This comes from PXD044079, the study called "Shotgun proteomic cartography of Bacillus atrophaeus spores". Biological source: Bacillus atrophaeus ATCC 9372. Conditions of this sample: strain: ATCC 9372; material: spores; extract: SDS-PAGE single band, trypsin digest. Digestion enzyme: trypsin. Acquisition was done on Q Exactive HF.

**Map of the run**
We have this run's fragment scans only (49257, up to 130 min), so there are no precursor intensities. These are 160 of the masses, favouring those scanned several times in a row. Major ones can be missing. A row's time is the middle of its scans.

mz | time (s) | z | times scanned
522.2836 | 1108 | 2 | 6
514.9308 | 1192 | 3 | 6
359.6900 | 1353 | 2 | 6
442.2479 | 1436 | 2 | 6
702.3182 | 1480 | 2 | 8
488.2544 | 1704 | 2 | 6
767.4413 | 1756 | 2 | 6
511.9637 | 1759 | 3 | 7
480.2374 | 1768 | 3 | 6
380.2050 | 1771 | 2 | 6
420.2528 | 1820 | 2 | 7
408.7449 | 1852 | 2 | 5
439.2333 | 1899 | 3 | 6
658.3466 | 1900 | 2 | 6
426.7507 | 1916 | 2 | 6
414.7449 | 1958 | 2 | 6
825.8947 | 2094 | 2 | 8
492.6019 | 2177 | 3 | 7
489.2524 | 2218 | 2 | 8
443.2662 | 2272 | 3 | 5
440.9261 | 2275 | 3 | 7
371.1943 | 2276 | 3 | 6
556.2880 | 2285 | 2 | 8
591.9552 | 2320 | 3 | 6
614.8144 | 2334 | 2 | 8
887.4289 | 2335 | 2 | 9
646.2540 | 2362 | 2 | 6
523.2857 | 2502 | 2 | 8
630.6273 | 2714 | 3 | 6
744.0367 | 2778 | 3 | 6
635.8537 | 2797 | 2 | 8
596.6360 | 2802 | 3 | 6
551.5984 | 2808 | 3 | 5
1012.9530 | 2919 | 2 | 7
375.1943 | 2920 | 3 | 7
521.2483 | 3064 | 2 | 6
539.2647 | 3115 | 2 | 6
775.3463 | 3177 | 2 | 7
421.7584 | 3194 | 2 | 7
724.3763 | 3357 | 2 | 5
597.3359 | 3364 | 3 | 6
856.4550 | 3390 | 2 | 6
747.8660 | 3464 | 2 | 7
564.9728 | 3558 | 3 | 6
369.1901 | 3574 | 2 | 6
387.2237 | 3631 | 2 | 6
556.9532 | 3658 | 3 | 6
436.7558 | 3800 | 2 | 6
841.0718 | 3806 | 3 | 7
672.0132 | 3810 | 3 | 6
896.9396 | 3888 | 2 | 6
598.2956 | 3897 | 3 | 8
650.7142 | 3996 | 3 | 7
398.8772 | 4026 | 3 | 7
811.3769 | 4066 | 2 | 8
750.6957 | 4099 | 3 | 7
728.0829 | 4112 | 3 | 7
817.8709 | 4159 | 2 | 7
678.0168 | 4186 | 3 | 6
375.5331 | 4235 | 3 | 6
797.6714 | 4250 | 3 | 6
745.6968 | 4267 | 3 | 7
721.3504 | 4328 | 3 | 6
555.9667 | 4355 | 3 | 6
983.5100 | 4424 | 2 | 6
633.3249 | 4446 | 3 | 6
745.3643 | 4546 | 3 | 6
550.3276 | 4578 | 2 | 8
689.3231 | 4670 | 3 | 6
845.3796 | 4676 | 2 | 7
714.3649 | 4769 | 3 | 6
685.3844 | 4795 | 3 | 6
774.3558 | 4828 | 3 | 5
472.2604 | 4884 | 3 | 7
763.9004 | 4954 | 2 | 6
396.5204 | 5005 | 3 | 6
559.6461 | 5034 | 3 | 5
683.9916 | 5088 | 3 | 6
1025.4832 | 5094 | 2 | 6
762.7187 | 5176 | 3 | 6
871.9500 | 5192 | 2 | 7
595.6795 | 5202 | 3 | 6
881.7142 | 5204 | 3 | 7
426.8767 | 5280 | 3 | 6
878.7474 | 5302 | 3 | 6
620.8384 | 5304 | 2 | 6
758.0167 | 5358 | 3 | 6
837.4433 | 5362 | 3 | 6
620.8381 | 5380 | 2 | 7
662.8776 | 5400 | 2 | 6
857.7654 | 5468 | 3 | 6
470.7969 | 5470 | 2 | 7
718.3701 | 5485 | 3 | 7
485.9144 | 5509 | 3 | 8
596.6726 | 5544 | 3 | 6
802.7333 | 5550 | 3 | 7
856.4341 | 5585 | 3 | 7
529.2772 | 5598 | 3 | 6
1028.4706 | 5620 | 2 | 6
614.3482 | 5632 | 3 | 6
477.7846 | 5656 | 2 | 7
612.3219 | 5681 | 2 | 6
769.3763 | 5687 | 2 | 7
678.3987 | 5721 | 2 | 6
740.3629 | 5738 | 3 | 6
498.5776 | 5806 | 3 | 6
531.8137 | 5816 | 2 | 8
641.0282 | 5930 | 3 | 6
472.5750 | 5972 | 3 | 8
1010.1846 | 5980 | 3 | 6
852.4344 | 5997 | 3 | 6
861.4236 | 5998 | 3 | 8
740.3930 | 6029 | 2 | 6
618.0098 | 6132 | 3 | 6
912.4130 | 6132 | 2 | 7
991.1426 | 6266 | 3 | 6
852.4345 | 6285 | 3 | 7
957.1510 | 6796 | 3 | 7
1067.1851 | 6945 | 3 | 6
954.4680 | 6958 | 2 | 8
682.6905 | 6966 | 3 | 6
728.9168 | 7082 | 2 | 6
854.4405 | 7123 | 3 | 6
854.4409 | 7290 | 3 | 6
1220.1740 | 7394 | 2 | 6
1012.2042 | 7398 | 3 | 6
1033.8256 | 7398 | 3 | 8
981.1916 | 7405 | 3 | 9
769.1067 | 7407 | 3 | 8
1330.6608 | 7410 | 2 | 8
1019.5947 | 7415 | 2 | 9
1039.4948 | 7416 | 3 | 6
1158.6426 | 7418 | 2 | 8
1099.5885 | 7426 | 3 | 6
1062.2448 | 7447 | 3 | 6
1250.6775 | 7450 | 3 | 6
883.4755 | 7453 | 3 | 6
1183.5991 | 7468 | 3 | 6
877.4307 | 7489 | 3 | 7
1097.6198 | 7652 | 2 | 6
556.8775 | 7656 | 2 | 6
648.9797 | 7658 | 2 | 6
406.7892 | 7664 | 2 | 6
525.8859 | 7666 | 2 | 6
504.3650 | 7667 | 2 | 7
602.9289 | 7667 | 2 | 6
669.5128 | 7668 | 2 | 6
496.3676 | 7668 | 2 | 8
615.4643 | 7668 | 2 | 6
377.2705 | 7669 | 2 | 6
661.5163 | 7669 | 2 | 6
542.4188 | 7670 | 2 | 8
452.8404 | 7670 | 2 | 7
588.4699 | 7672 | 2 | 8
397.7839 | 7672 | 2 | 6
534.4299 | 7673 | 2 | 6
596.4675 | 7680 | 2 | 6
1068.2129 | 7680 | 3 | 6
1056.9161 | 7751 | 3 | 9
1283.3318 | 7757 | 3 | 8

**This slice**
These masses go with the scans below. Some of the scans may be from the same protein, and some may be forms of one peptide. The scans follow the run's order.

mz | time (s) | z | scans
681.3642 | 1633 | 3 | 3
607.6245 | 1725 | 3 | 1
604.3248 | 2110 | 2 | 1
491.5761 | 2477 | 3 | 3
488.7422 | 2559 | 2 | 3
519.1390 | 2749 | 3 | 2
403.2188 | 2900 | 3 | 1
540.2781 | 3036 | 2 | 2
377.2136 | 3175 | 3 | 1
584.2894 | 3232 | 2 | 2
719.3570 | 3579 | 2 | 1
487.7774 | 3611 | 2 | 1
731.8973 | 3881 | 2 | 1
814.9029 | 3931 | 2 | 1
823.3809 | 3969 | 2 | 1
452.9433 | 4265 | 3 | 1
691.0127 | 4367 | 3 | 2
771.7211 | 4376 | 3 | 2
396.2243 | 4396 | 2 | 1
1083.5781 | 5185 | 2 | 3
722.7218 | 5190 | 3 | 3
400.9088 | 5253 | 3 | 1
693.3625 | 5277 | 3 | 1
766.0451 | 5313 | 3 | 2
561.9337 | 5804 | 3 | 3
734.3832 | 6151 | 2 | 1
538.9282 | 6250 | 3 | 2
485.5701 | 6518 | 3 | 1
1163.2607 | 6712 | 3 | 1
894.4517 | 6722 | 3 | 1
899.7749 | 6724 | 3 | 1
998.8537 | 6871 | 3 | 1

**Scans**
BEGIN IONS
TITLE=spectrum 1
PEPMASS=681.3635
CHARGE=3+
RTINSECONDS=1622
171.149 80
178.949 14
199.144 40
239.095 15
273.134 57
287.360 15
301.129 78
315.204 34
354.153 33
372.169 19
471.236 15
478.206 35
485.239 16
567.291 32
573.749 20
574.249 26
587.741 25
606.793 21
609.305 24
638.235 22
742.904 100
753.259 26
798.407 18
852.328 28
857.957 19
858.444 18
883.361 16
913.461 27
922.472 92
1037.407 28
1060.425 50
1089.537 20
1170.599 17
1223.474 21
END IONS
Match: VVETEPGIKGDTASGGTKPAK, very likely
Ion assignments: {"171.15": "a2", "199.14": "b2", "315.20": "y3", "742.90": "y16²⁺", "857.96": "y18²⁺", "913.46": "y19-H2O²⁺", "922.47": "y19²⁺", "1089.54": "y12"}

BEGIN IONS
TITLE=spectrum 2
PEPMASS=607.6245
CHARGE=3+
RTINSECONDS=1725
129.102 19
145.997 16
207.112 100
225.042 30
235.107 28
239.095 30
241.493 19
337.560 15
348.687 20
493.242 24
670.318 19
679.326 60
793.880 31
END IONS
Match: SFTQAQEDGHKVC[Carbamidomethyl]SVK, toss-up
Ion assignments: {"129.10": "y1-H2O", "207.11": "a2", "235.11": "b2", "493.24": "y4", "670.32": "y12-H2O²⁺", "679.33": "y12²⁺", "793.88": "y14²⁺"}

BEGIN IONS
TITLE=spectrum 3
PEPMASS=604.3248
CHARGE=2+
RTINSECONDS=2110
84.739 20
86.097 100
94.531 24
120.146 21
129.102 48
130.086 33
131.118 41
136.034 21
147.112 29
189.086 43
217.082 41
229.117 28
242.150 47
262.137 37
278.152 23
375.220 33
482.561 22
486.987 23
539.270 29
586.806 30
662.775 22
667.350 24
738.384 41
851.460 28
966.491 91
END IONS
Match: LQDLANSYRK, near certain
Ion assignments: {"86.10": "immonium L/I", "129.10": "y1-H2O", "130.09": "y1-NH3", "147.11": "y1", "229.12": "internal DL", "242.15": "b2", "539.27": "y9-NH3²⁺", "667.35": "y5", "738.38": "y6", "851.46": "y7", "966.49": "y8"}

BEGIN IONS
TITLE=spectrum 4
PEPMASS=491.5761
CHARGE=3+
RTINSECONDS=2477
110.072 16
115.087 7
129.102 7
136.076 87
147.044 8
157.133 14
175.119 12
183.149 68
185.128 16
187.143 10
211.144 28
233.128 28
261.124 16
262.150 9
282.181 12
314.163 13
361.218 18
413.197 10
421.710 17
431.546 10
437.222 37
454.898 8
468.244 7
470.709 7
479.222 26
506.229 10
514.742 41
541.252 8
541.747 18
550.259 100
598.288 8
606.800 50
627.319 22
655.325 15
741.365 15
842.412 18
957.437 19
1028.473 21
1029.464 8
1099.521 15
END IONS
Match: YPLAADTNHEVSR, near certain
Ion assignments: {"110.07": "immonium H", "136.08": "immonium Y", "157.13": "internal LA-CO", "175.12": "y1", "183.15": "internal PL-CO", "185.13": "internal LA", "211.14": "internal PL", "233.13": "a2", "261.12": "b2", "262.15": "y2", "282.18": "internal PLA", "314.16": "y5²⁺", "361.22": "y3", "413.20": "y7-NH3²⁺", "421.71": "y7²⁺", "437.22": "y12³⁺", "468.24": "internal PLAAD", "470.71": "y8-NH3²⁺", "479.22": "y8²⁺", "506.23": "y9-NH3²⁺", "514.74": "y9²⁺", "541.25": "y10-H2O²⁺", "541.75": "y10-NH3²⁺", "550.26": "y10²⁺", "598.29": "y11-NH3²⁺", "606.80": "y11²⁺", "627.32": "y5", "655.33": "y12²⁺", "741.37": "y6", "842.41": "y7", "957.44": "y8", "1028.47": "y9", "1099.52": "y10"}

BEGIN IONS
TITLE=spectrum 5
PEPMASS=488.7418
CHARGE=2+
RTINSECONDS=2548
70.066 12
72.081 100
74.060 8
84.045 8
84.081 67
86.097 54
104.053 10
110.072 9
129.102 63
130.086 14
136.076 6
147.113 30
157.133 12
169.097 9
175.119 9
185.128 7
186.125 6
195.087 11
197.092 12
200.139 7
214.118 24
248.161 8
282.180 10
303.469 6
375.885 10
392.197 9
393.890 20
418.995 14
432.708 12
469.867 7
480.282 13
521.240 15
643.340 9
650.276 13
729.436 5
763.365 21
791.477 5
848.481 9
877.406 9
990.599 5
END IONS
Match: VNLEENMK, near certain
Ion assignments: {"72.08": "immonium V", "84.05": "immonium E-H2O", "84.08": "immonium K-NH3", "86.10": "immonium L/I", "104.05": "immonium M", "129.10": "y1-H2O", "130.09": "y1-NH3", "147.11": "y1", "186.13": "a2", "197.09": "b2-NH3", "214.12": "b2", "392.20": "y3", "521.24": "y4", "650.28": "y5", "763.37": "y6", "877.41": "y7"}

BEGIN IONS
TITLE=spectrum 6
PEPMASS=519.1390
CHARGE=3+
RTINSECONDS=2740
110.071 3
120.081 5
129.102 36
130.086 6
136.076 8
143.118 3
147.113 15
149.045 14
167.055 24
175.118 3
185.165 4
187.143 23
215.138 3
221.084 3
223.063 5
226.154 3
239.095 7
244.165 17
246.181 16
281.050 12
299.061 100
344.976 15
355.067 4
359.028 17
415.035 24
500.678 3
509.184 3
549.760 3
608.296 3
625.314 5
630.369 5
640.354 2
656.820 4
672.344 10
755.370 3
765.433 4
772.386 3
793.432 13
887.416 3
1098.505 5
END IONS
Match: not identified

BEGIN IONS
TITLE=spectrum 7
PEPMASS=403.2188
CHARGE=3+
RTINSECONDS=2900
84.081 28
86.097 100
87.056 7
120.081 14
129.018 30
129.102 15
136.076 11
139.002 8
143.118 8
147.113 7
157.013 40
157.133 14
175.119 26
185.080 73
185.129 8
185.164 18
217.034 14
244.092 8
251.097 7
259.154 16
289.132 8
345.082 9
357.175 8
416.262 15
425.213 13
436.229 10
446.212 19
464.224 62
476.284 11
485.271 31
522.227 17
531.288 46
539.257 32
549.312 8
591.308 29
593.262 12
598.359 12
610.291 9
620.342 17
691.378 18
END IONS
Match: KLQDLANSYR, near certain
Ion assignments: {"84.08": "immonium K-NH3", "86.10": "immonium L/I", "87.06": "immonium N", "136.08": "immonium Y", "175.12": "y1", "357.18": "internal LQD", "425.21": "y3", "485.27": "b4", "522.23": "y4-NH3", "539.26": "y4", "593.26": "y5-NH3", "598.36": "b5", "610.29": "y5"}

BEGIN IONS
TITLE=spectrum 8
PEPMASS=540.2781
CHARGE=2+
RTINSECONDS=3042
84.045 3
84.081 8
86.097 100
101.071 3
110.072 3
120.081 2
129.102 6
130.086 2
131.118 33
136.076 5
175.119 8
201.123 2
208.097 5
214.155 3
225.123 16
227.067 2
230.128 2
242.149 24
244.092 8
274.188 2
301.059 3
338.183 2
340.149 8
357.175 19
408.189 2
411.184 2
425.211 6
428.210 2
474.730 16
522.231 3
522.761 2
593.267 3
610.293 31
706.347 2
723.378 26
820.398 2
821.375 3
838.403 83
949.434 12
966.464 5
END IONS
Compared with scan 7, this peptide measures about 128.09 Da lighter. Shared peaks include that scan's y1, y3 and y5. Shifted by that mass: that scan's b4 to 357.18 (b3 here).
Match: LQDLANSYR, near certain
Ion assignments: {"84.05": "immonium Q-NH3", "86.10": "immonium L/I", "101.07": "immonium Q", "136.08": "immonium Y", "175.12": "y1", "214.16": "a2", "225.12": "b2-NH3", "242.15": "b2", "244.09": "internal QD", "338.18": "y2", "340.15": "b3-NH3", "357.18": "b3", "408.19": "y3-NH3", "425.21": "y3", "428.21": "internal QDLA", "474.73": "y8-H2O²⁺", "522.23": "y4-NH3", "593.27": "y5-NH3", "610.29": "y5", "706.35": "y6-NH3", "723.38": "y6", "820.40": "y7-H2O", "821.38": "y7-NH3", "838.40": "y7", "949.43": "y8-NH3", "966.46": "y8"}

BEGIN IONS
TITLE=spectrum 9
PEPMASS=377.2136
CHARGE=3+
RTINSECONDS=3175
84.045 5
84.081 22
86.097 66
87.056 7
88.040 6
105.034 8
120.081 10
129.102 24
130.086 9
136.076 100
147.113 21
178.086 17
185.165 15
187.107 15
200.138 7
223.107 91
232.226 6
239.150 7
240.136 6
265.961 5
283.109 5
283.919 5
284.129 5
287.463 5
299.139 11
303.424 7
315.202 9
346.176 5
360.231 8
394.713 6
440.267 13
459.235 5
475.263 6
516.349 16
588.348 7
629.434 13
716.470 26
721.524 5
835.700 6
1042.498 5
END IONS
Match: SYYSLLQKK, near certain
Ion assignments: {"84.05": "immonium Q-NH3", "84.08": "immonium K-NH3", "86.10": "immonium L/I", "129.10": "y1-H2O", "130.09": "y1-NH3", "136.08": "immonium Y", "147.11": "y1", "223.11": "a2", "440.27": "y7²⁺", "516.35": "y4", "629.43": "y5", "716.47": "y6"}

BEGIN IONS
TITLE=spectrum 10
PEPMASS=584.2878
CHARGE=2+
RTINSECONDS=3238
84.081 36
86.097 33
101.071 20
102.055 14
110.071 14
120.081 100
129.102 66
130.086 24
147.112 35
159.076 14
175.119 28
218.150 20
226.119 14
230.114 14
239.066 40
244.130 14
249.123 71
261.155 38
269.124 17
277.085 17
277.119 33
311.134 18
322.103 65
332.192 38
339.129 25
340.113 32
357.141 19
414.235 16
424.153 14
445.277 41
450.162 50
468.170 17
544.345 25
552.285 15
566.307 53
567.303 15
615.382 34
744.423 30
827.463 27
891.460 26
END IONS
Match: FEM[Oxidation]EAVLANK, near certain
Ion assignments: {"84.08": "immonium K-NH3", "86.10": "immonium L/I", "102.06": "immonium E", "120.08": "immonium F", "129.10": "y1-H2O", "130.09": "y1-NH3", "147.11": "y1", "244.13": "y2-NH3", "249.12": "a2", "261.16": "y2", "277.09": "internal EM[Oxidation]", "277.12": "b2", "332.19": "y3", "424.15": "b3", "445.28": "y4", "544.35": "y5", "615.38": "y6", "744.42": "y7", "827.46": "y8-CH4SO", "891.46": "y8"}

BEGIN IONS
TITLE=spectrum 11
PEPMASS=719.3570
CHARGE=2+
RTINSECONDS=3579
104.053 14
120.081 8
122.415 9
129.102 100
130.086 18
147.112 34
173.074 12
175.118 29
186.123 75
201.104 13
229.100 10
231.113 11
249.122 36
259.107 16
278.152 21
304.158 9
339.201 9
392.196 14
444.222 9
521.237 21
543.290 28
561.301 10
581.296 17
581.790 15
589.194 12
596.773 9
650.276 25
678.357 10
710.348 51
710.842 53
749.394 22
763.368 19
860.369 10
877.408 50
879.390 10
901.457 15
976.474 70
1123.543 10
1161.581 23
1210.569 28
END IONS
Relative to scan 5, this peptide measures about 461.23 Da heavier. The peaks in common include that scan's y1, y3, y4, y5, y6 and y7.
Match: EFGKVNLEENMK, near certain
Ion assignments: {"104.05": "immonium M", "120.08": "immonium F", "129.10": "y1-H2O", "130.09": "y1-NH3", "147.11": "y1", "186.12": "internal GK", "249.12": "a2", "259.11": "b2-H2O", "278.15": "y2", "392.20": "y3", "444.22": "b4-H2O", "521.24": "y4", "543.29": "b5-H2O", "561.30": "b5", "581.30": "y10²⁺", "650.28": "y5", "710.35": "p-H2O²⁺", "710.84": "p-NH3²⁺", "763.37": "y6", "860.37": "y7-NH3", "877.41": "y7", "976.47": "y8", "1161.58": "y10"}

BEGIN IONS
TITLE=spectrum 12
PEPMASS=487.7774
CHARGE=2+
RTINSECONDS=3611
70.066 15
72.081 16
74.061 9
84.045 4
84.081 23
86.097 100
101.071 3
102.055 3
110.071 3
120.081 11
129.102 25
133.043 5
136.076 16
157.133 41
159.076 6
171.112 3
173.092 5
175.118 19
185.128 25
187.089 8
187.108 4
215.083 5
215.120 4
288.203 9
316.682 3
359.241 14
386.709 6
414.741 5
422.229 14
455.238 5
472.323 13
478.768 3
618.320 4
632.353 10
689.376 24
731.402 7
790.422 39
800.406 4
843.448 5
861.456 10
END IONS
Match: LATGC[Carbamidomethyl]LAIR, near certain
Ion assignments: {"74.06": "immonium T", "86.10": "immonium L/I", "133.04": "immonium C(cam)", "157.13": "a2", "159.08": "internal TG", "173.09": "internal AT", "175.12": "y1", "185.13": "b2", "288.20": "y2", "316.68": "y5²⁺", "359.24": "y3", "386.71": "y7-H2O²⁺", "422.23": "y8-H2O²⁺", "472.32": "y4", "478.77": "p-H2O²⁺", "632.35": "y5", "689.38": "y6", "790.42": "y7", "843.45": "y8-H2O", "861.46": "y8"}

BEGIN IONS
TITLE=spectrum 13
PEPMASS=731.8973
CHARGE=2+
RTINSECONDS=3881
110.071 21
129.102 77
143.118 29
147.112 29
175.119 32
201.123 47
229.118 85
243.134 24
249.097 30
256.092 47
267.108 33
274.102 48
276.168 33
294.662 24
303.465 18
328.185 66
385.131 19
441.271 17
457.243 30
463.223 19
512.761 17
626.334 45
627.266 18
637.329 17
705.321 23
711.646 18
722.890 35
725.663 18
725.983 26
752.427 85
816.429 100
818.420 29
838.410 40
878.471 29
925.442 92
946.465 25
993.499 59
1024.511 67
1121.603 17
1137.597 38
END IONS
Match: EVLKDIQNGTFAK, near certain
Ion assignments: {"129.10": "y1-H2O", "147.11": "y1", "201.12": "a2", "229.12": "b2", "637.33": "y6", "722.89": "p-H2O²⁺", "878.47": "y8", "993.50": "y9", "1121.60": "y10"}
Apparently also in the isolation window: DIVIVSPDHGGVTR/2 at m/z 732.89, with y1 175.12, y2 276.17, b3 328.19, b4 441.27, y6 626.33, y8 838.41, y9 925.44, y10 1024.51, y11 1137.60

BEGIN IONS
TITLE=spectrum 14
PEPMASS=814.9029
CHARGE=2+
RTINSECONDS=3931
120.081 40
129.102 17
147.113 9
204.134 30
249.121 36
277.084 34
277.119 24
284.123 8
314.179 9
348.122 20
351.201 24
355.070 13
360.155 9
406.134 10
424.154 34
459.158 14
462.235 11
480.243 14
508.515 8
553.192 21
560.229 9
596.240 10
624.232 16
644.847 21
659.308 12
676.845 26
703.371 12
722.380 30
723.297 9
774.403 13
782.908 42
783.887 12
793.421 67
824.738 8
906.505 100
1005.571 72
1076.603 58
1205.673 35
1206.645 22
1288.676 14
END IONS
Compared with scan 10, this peptide measures about 461.23 Da heavier. Recurring here: scan 10's b2, b3 and y1. Shifted by that mass: that scan's y2 to 722.38 (y6 here), y3 to 793.42 (y7 here), y4 to 906.51 (y8 here), y5 to 1005.57 (y9 here), y6 to 1076.60 (y10 here).
Match: FEM[Oxidation]EAVLANKEFGK, near certain
Ion assignments: {"120.08": "immonium F", "129.10": "y1-H2O", "147.11": "y1", "204.13": "y2", "249.12": "a2", "277.08": "internal EM[Oxidation]", "277.12": "b2", "314.18": "internal ANK", "348.12": "internal M[Oxidation]EA", "351.20": "y3", "360.16": "b3-CH4SO", "424.15": "b3", "462.24": "y4-H2O", "480.24": "y4", "553.19": "b4", "596.24": "a5", "624.23": "b5", "644.85": "y12-CH4SO²⁺", "676.85": "y12²⁺", "722.38": "y6", "723.30": "b6", "782.91": "p-CH4SO²⁺", "793.42": "y7", "906.51": "y8", "1005.57": "y9", "1076.60": "y10", "1205.67": "y11"}

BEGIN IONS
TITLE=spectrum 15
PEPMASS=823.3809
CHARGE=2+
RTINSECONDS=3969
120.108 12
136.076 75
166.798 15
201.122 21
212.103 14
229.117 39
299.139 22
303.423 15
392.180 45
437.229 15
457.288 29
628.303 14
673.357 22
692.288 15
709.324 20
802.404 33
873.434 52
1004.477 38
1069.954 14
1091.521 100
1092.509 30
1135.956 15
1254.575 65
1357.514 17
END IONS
Match: DLYYSMAESEGPKR, near certain
Ion assignments: {"136.08": "immonium Y", "201.12": "a2", "229.12": "b2", "392.18": "b3", "437.23": "y8²⁺", "457.29": "y4", "673.36": "y6", "709.32": "y12²⁺", "802.40": "y7", "873.43": "y8", "1004.48": "y9", "1091.52": "y10", "1254.58": "y11"}

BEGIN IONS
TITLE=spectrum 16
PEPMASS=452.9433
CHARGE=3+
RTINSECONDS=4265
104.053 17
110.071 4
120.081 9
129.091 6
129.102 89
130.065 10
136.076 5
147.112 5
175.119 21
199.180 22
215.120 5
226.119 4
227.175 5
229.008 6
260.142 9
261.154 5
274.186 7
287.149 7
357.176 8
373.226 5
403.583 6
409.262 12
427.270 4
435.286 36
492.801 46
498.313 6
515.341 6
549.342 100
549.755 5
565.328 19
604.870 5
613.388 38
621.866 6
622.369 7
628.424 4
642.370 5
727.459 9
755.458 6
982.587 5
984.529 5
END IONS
Match: MKIDQLIAIRR, near certain
Ion assignments: {"104.05": "immonium M", "175.12": "y1", "199.18": "internal LI-CO", "227.18": "internal LI", "260.14": "b2", "357.18": "internal IDQ", "373.23": "b3", "409.26": "y10³⁺", "435.29": "y7²⁺", "492.80": "y8²⁺", "498.31": "y4-NH3", "515.34": "y4", "549.34": "y9²⁺", "604.87": "y10-NH3²⁺", "613.39": "y10²⁺", "628.42": "y5"}

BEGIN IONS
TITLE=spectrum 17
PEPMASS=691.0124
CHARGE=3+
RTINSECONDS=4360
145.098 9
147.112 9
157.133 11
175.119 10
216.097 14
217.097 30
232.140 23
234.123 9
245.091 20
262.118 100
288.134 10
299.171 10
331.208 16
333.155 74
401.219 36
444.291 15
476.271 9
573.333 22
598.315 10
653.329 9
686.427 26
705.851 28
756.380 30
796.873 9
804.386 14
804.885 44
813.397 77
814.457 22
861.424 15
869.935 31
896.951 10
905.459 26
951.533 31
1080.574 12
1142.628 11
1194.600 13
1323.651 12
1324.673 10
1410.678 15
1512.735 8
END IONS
Match: FNAINTSENEHQIEIVGR, near certain
Ion assignments: {"175.12": "y1", "216.10": "internal NT", "232.14": "y2", "234.12": "a2", "245.09": "b2-NH3", "262.12": "b2", "299.17": "internal NAI", "331.21": "y3", "333.16": "b3", "444.29": "y4", "476.27": "y8²⁺", "573.33": "y5", "653.33": "y11-H2O²⁺", "686.43": "y6", "705.85": "y12²⁺", "756.38": "y13²⁺", "804.39": "y14-H2O²⁺", "804.89": "y14-NH3²⁺", "813.40": "y14²⁺", "861.42": "y15-NH3²⁺", "869.94": "y15²⁺", "896.95": "y16-NH3²⁺", "905.46": "y16²⁺", "951.53": "y8", "1080.57": "y9", "1323.65": "y11", "1410.68": "y12"}

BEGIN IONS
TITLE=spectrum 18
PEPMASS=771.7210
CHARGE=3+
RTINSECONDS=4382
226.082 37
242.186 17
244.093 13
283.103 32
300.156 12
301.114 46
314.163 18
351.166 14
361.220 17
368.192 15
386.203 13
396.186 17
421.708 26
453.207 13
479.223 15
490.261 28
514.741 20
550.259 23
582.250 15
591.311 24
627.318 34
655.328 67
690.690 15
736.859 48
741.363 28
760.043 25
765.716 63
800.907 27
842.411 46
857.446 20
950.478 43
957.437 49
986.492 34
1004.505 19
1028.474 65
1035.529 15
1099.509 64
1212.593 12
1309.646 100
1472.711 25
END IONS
Compared with scan 4, this peptide measures about 840.43 Da heavier. The peaks in common include scan 4's y7²⁺, y8, y8²⁺, y9, y9²⁺, y10, y10²⁺ and y12²⁺.
Match: ENGLGELKYPLAADTNHEVSR, near certain
Ion assignments: {"226.08": "b2-H2O", "242.19": "internal LK", "244.09": "b2", "283.10": "b3-H2O", "300.16": "internal LGE", "301.11": "b3", "314.16": "y5²⁺", "361.22": "y3", "396.19": "b4-H2O", "421.71": "y7²⁺", "453.21": "b5-H2O", "479.22": "y8²⁺", "490.26": "y4", "514.74": "y9²⁺", "550.26": "y10²⁺", "582.25": "b6-H2O", "627.32": "y5", "655.33": "y12²⁺", "690.69": "y19³⁺", "736.86": "y13²⁺", "741.36": "y6", "765.72": "p-H2O³⁺", "800.91": "y14²⁺", "842.41": "y7", "857.45": "y15²⁺", "950.48": "y17²⁺", "957.44": "y8", "986.49": "b9-H2O", "1004.51": "b9", "1028.47": "y9", "1035.53": "y19²⁺", "1099.51": "y10", "1212.59": "y11", "1309.65": "y12", "1472.71": "y13"}

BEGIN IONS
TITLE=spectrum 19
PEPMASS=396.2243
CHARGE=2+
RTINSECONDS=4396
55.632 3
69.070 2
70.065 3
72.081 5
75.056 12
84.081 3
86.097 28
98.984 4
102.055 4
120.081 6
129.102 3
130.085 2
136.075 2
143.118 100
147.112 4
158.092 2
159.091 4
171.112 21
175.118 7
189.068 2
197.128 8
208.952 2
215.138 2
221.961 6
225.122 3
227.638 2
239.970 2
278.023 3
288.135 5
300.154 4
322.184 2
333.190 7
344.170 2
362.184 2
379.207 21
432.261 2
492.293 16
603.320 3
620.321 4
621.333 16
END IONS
Match: GIEIGFR, near certain
Ion assignments: {"86.10": "immonium L/I", "102.06": "immonium E", "120.08": "immonium F", "143.12": "a2", "158.09": "y1-NH3", "171.11": "b2", "175.12": "y1", "300.15": "b3", "322.18": "y2", "362.18": "y3-NH3", "379.21": "y3", "492.29": "y4", "603.32": "y5-H2O", "621.33": "y5"}

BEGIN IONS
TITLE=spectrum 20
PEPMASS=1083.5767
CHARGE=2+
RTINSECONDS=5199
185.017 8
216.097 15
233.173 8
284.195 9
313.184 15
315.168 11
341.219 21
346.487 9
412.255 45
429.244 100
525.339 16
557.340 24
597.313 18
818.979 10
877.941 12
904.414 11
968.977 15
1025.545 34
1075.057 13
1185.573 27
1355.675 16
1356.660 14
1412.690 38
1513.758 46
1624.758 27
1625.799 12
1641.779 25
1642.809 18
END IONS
Match: VLQALQTGGLC[Carbamidomethyl]PANWKPGQK, near certain
Ion assignments: {"216.10": "internal TGG", "313.18": "internal LQA", "315.17": "y3-NH3", "341.22": "b3", "412.26": "b4", "429.24": "y4", "525.34": "b5", "557.34": "y5", "597.31": "internal PANWK", "877.94": "y16²⁺", "968.98": "y18-NH3²⁺", "1025.55": "y9", "1075.06": "p-NH3²⁺", "1185.57": "y10", "1355.68": "y12", "1412.69": "y13", "1513.76": "y14", "1624.76": "y15-NH3"}

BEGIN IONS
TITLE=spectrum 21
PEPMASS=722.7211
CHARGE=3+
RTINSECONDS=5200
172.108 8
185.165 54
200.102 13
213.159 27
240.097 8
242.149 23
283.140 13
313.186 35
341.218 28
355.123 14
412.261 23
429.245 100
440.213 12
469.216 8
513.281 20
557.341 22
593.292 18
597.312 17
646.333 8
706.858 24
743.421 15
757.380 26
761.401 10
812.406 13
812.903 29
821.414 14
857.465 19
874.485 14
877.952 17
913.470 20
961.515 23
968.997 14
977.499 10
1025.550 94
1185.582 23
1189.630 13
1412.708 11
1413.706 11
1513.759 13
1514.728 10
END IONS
Same neutral mass as scan 20, in a different charge state and at about the same time. Shared peaks include that scan's b4, y4, y5, y9, y10, y13, y14 and y16²⁺.
Match: VLQALQTGGLC[Carbamidomethyl]PANWKPGQK, near certain
Ion assignments: {"172.11": "internal QA-CO", "185.17": "a2", "200.10": "internal QA", "213.16": "b2", "242.15": "internal LQ", "283.14": "internal PAN", "313.19": "internal LQA", "341.22": "b3", "412.26": "b4", "429.25": "y4", "469.22": "internal PANW", "513.28": "y9²⁺", "557.34": "y5", "593.29": "y10²⁺", "597.31": "internal PANWK", "706.86": "y13²⁺", "743.42": "y6", "757.38": "y14²⁺", "812.41": "y15-H2O²⁺", "812.90": "y15-NH3²⁺", "821.41": "y15²⁺", "857.47": "y7", "877.95": "y16²⁺", "913.47": "y17²⁺", "969.00": "y18-NH3²⁺", "977.50": "y18²⁺", "1025.55": "y9", "1185.58": "y10", "1412.71": "y13", "1413.71": "y13+i", "1513.76": "y14"}

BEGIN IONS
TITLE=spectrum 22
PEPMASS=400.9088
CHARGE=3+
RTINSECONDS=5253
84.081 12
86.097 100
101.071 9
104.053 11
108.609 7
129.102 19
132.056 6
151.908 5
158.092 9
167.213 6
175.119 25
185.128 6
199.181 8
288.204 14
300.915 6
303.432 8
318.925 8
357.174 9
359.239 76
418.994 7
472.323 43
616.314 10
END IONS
Relative to scan 16, the neutral mass is about 156.10 Da lighter. Recurring here: that scan's y1. Shifted by that mass: scan 16's y4 to 359.24 (y3 here), y5 to 472.32 (y4 here).
Match: MKIDQLIAIR, near certain
Ion assignments: {"84.08": "immonium K-NH3", "86.10": "immonium L/I", "101.07": "immonium Q", "104.05": "immonium M", "158.09": "y1-NH3", "175.12": "y1", "185.13": "internal IA", "288.20": "y2", "357.17": "internal IDQ", "359.24": "y3", "472.32": "y4", "616.31": "b5"}

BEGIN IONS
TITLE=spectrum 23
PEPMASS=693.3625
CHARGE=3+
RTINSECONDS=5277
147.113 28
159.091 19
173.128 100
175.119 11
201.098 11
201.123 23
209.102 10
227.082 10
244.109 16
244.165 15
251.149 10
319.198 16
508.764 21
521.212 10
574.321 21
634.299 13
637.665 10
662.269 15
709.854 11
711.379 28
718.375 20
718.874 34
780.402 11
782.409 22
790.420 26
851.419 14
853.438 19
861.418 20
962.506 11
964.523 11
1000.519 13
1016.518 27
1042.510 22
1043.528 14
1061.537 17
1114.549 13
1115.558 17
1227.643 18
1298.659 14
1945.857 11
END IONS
Match: GGSQSLIHAINFAAHADQLK, near certain
Ion assignments: {"147.11": "y1", "574.32": "y5", "709.85": "y13-NH3²⁺", "711.38": "y6", "718.38": "y13²⁺", "718.87": "y13²⁺+i", "780.40": "b8", "782.41": "y7", "853.44": "y8", "964.52": "b10", "1000.52": "y9", "1061.54": "b11-NH3", "1114.55": "y10", "1115.56": "y10+i", "1227.64": "y11"}

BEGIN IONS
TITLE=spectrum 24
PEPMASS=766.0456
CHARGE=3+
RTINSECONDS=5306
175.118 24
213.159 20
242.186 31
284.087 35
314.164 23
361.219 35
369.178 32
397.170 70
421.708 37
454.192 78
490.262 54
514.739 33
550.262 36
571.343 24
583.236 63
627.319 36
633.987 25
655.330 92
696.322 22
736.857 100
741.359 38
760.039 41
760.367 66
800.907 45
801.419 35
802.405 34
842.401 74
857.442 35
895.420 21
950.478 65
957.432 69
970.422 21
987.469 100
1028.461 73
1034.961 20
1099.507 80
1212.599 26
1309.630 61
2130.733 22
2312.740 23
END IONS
Compared with scan 18, this peptide measures about 17.03 Da lighter. The peaks in common include that scan's y10²⁺, y11, y12, y12²⁺, y13²⁺, y14²⁺, y15²⁺ and y17²⁺. Shifted by that mass: scan 18's b3 to 284.09, b9 to 987.47.
Match: EN[Ammonia-loss]GLGELKYPLAADTNHEVSR, likely
Ion assignments: {"175.12": "y1", "242.19": "internal LK", "284.09": "b3", "314.16": "y5²⁺", "361.22": "y3", "369.18": "a4", "397.17": "b4", "421.71": "y7²⁺", "454.19": "b5", "490.26": "y4", "514.74": "y9²⁺", "550.26": "y10²⁺", "583.24": "b6", "627.32": "y5", "655.33": "y12²⁺", "696.32": "b7", "736.86": "y13²⁺", "741.36": "y6", "760.04": "p-H2O³⁺", "760.37": "p-NH3³⁺", "800.91": "y14²⁺", "842.40": "y7", "857.44": "y15²⁺", "895.42": "b17-NH3²⁺", "950.48": "y17²⁺", "957.43": "y8", "987.47": "b9", "1028.46": "y9", "1099.51": "y10", "1212.60": "y11", "1309.63": "y12"}

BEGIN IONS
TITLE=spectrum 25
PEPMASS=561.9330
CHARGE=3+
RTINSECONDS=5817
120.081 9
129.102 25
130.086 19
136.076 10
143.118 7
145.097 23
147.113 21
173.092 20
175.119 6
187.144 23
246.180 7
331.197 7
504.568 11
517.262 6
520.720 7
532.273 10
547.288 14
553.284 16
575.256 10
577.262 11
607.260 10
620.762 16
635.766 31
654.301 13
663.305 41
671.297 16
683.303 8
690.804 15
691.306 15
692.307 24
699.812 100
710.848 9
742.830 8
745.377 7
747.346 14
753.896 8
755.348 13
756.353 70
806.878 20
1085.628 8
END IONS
Match: not identified

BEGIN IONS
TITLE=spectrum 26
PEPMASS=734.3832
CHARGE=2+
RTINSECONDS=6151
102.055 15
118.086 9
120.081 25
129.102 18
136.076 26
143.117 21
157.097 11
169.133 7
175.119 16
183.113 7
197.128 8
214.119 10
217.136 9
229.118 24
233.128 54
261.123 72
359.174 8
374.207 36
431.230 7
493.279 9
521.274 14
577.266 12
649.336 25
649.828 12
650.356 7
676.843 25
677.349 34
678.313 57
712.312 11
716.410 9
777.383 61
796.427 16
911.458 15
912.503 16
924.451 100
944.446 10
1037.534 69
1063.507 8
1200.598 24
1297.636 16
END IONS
Match: GIPYLFVTNNSSR, near certain
Ion assignments: {"120.08": "immonium F", "136.08": "immonium Y", "143.12": "a2", "175.12": "y1", "233.13": "internal PY-CO", "261.12": "internal PY", "374.21": "internal IPY", "431.23": "b4", "521.27": "internal PYLF", "577.27": "y5", "649.34": "y11²⁺", "678.31": "y6", "777.38": "y7", "924.45": "y8", "1037.53": "y9", "1200.60": "y10", "1297.64": "y11"}

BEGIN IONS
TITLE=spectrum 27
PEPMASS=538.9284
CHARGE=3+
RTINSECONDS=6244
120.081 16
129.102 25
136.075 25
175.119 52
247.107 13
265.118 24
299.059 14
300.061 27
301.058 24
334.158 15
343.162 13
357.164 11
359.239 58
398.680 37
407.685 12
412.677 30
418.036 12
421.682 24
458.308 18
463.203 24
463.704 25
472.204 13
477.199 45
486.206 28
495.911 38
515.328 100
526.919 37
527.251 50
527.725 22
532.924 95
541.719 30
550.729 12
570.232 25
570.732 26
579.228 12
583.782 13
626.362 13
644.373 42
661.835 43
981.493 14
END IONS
Match: EYGVLIEEEGVALR + a calcium ion in place of two protons (+37.947 Da) (site open), very likely
Ion assignments: {"136.08": "immonium Y", "175.12": "y1", "265.12": "a2", "359.24": "y3", "458.31": "y4", "495.91": "y13³⁺", "515.33": "y5", "527.25": "y9²⁺", "532.92": "p-H2O³⁺", "626.36": "y6-H2O", "644.37": "y6", "661.84": "y12²⁺"}

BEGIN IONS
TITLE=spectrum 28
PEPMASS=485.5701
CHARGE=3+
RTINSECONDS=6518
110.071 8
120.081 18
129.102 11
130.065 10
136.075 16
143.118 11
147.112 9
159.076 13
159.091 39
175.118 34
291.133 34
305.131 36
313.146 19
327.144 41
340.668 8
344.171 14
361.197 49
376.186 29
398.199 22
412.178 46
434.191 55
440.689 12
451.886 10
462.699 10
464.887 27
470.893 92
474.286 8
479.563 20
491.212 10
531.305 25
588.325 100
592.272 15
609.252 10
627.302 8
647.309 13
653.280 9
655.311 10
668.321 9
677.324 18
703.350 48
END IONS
Match: TGLTIEVDGGIWR plus a calcium ion in place of two protons (+37.947 Da), site not determined, very likely
Ion assignments: {"159.08": "b2", "159.09": "immonium W", "175.12": "y1", "344.17": "y2-NH3", "361.20": "y2", "451.89": "y12³⁺", "479.56": "p-H2O³⁺", "531.31": "y4", "588.33": "y5", "592.27": "y10²⁺", "653.28": "b6", "668.32": "y12-H2O²⁺", "677.32": "y12²⁺", "703.35": "y6"}

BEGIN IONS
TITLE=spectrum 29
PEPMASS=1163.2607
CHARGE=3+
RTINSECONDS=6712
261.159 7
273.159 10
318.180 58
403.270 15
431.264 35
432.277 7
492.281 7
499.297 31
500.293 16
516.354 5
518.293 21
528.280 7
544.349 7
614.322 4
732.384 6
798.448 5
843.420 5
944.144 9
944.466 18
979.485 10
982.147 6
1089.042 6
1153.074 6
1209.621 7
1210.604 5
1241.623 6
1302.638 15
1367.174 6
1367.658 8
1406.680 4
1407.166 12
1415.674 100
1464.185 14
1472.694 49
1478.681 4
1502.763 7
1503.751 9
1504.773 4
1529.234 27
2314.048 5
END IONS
Match: GLFIINPEGELQYQTVFHNNIGRDVDETLR, very likely
Ion assignments: {"261.16": "internal LF", "318.18": "b3", "403.27": "a4", "431.26": "b4", "516.35": "a5", "518.29": "y4", "544.35": "b5", "732.38": "y6", "843.42": "y14²⁺", "1089.04": "y18²⁺", "1153.07": "y19²⁺", "1209.62": "y20²⁺", "1302.64": "y22²⁺", "1367.17": "y23²⁺", "1406.68": "y24-H2O²⁺", "1407.17": "y24-NH3²⁺", "1415.67": "y24²⁺", "1464.19": "y25-NH3²⁺", "1472.69": "y25²⁺", "1529.23": "y26²⁺"}

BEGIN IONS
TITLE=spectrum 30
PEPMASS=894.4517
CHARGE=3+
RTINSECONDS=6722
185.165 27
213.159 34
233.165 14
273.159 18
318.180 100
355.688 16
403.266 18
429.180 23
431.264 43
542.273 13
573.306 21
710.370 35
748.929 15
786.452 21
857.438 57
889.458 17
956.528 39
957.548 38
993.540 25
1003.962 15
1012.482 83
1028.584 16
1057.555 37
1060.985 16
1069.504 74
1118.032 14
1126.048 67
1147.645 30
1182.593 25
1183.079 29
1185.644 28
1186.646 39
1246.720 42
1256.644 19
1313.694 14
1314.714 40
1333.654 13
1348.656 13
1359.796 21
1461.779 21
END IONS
Match: GLFIINPEGELQYQTVFHNNIGR with a sodium ion in place of a proton (+21.982 Da); the site is not settled, toss-up
Ion assignments: {"318.18": "b3", "355.69": "y6²⁺", "431.26": "b4", "573.31": "y5", "710.37": "y6", "857.44": "y7", "1003.96": "y17-NH3²⁺", "1012.48": "y17²⁺", "1057.56": "y9", "1060.99": "y18-NH3²⁺", "1069.50": "y18²⁺", "1126.05": "y19²⁺", "1182.59": "y20²⁺", "1348.66": "y11"}

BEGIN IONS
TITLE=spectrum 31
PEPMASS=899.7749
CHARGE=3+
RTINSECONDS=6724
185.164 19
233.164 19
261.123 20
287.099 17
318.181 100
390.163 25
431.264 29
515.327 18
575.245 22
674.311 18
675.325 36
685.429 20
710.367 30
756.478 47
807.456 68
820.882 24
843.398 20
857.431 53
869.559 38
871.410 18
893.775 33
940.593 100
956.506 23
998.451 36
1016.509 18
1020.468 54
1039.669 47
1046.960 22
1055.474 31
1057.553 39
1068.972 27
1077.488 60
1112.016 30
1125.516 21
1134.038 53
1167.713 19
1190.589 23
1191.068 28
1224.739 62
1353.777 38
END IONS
Match: GLFIINPEGELQYQTVFHNNIGR with a calcium ion in place of two protons (+37.947 Da) (unlocalised), toss-up
Ion assignments: {"318.18": "b3", "431.26": "b4", "710.37": "y6", "857.43": "y7", "893.78": "p-H2O³⁺", "956.51": "y8", "1020.47": "y17²⁺", "1057.55": "y9", "1068.97": "y18-NH3²⁺", "1077.49": "y18²⁺", "1125.52": "y19-NH3²⁺", "1134.04": "y19²⁺"}

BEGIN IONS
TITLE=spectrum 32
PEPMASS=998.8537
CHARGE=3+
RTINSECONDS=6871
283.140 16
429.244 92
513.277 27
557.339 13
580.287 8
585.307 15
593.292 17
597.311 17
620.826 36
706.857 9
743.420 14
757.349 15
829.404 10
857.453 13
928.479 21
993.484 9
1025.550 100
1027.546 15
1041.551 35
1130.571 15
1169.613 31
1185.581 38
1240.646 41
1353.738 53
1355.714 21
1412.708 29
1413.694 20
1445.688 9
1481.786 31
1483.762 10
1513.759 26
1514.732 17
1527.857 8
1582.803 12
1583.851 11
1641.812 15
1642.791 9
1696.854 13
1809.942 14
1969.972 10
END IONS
Against scan 21, the neutral mass is about 828.40 Da heavier. Recurring here: scan 21's y7, y9, y9²⁺, y10, y10²⁺, y13, y13²⁺ and y14. Shifted by that mass: that scan's b2 to 1041.55 (b9 here), b3 to 1169.61 (b10 here), b4 to 1240.65 (b11 here).
Match: DVDETLRVLQALQTGGLC[Carbamidomethyl]PANWKPGQK, near certain
Ion assignments: {"283.14": "internal PAN", "429.24": "y4", "513.28": "y9²⁺", "557.34": "y5", "585.31": "b10²⁺", "593.29": "y10²⁺", "597.31": "internal PANWK", "620.83": "b11²⁺", "706.86": "y13²⁺", "743.42": "y6", "829.40": "b7", "857.45": "y7", "928.48": "b8", "1025.55": "y9", "1041.55": "b9", "1169.61": "b10", "1185.58": "y10", "1240.65": "b11", "1353.74": "b12", "1412.71": "y13", "1481.79": "b13", "1513.76": "y14", "1641.81": "y15", "1696.85": "b16", "1809.94": "b17", "1969.97": "b18"}

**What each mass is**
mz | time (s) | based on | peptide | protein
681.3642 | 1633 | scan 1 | VVETEPGIKGDTASGGTKPAK | efp
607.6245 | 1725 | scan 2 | SFTQAQEDGHKVC[Carbamidomethyl]SVK (uncertain) | ilvC, if the peptide is right
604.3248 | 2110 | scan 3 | LQDLANSYRK | Putative phosphoesterase BATR1942_03595 (A0ABM5LUZ7)
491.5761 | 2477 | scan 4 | YPLAADTNHEVSR | 2-cys peroxiredoxin (A0ABM5LVR2)
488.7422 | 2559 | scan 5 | VNLEENMK | 2-cys peroxiredoxin (A0ABM5LVR2)
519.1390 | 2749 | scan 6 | unknown | -
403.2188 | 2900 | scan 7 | KLQDLANSYR | Putative phosphoesterase BATR1942_03595 (A0ABM5LUZ7)
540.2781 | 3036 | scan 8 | LQDLANSYR | Putative phosphoesterase BATR1942_03595 (A0ABM5LUZ7)
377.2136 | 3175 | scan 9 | SYYSLLQKK | Protein DltD (A0ABM5M2B4)
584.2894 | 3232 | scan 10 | FEM[Oxidation]EAVLANK | 2-cys peroxiredoxin (A0ABM5LVR2)
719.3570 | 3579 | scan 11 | EFGKVNLEENMK | 2-cys peroxiredoxin (A0ABM5LVR2)
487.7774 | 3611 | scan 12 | LATGC[Carbamidomethyl]LAIR | Acid sugar phosphatase (A0ABM5M0N2)
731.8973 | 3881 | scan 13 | EVLKDIQNGTFAK | ilvC
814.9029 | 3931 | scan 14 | FEM[Oxidation]EAVLANKEFGK | 2-cys peroxiredoxin (A0ABM5LVR2)
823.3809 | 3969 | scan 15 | DLYYSMAESEGPKR | Protein DltD (A0ABM5M2B4)
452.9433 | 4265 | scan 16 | MKIDQLIAIRR | N-acetyldiaminopimelate deacetylase (A0ABM5LVN0)
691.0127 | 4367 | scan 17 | FNAINTSENEHQIEIVGR | ilvC
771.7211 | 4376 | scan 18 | ENGLGELKYPLAADTNHEVSR | 2-cys peroxiredoxin (A0ABM5LVR2)
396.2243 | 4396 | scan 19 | GIEIGFR | N-acetyldiaminopimelate deacetylase (A0ABM5LVN0)
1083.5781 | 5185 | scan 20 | VLQALQTGGLC[Carbamidomethyl]PANWKPGQK | 2-cys peroxiredoxin (A0ABM5LVR2)
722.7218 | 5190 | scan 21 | VLQALQTGGLC[Carbamidomethyl]PANWKPGQK | 2-cys peroxiredoxin (A0ABM5LVR2)
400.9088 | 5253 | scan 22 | MKIDQLIAIR | N-acetyldiaminopimelate deacetylase (A0ABM5LVN0)
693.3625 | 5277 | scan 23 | GGSQSLIHAINFAAHADQLK | Protein DltD (A0ABM5M2B4)
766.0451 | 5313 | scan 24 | EN[Ammonia-loss]GLGELKYPLAADTNHEVSR (uncertain) | 2-cys peroxiredoxin (A0ABM5LVR2), if the peptide is right
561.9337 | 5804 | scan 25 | unknown | -
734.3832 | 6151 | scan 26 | GIPYLFVTNNSSR | Acid sugar phosphatase (A0ABM5M0N2)
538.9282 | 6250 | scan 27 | EYGVLIEEEGVALR and a calcium ion in place of two protons (+37.947 Da), position not fixed by the fragments | 2-cys peroxiredoxin (A0ABM5LVR2)
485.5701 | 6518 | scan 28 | TGLTIEVDGGIWR + a calcium ion in place of two protons (+37.947 Da) (site open) | efp
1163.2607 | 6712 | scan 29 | GLFIINPEGELQYQTVFHNNIGRDVDETLR | 2-cys peroxiredoxin (A0ABM5LVR2)
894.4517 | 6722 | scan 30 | GLFIINPEGELQYQTVFHNNIGR with a sodium ion in place of a proton (+21.982 Da) (unlocalised) (only a guess) | 2-cys peroxiredoxin (A0ABM5LVR2), if the peptide is right
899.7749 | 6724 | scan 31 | GLFIINPEGELQYQTVFHNNIGR plus a calcium ion in place of two protons (+37.947 Da), site not determined (only a guess) | 2-cys peroxiredoxin (A0ABM5LVR2), if the peptide is right
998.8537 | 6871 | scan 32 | DVDETLRVLQALQTGGLC[Carbamidomethyl]PANWKPGQK | 2-cys peroxiredoxin (A0ABM5LVR2)

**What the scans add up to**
- Scans 1 and 28: 2 peptides of Elongation factor P (efp, A0ABM5LYV7). These scans cover residues 9-21 and 133-153 of its 185 residues.
- Scans 3, 7 and 8: 3 peptides of Putative phosphoesterase BATR1942_03595 (BATR1942_03595, A0ABM5LUZ7). These scans cover residues 12-22 of its 171 residues.
- Scans 4, 5, 10, 11, 14, 18, 20, 21, 27, 29 and 32: 10 peptides of 2-cys peroxiredoxin (BATR1942_04875, A0ABM5LVR2). These scans cover residues 13-34 and 94-178 of its 180 residues. Scans 24, 30 and 31 may belong here too.
- Scans 9, 15 and 23: 3 peptides of Protein DltD (BATR1942_17225, A0ABM5M2B4). These scans cover residues 99-118 and 207-229 of its 392 residues.
- Scans 12 and 26: 2 peptides of Acid sugar phosphatase (BATR1942_13970, A0ABM5M0N2). These scans cover residues 36-48 and 129-137 of its 256 residues.
- Scans 13 and 17: 2 peptides of Ketol-acid reductoisomerase (NADP(+)) (ilvC, A0ABM5LZR6). These scans cover residues 276-288 and 301-318 of its 342 residues. Scan 2 may belong here too.
- Scans 16, 19 and 22: 3 peptides of N-acetyldiaminopimelate deacetylase (BATR1942_04860, A0ABM5LVN0). These scans cover residues 1-11 and 270-276 of its 374 residues.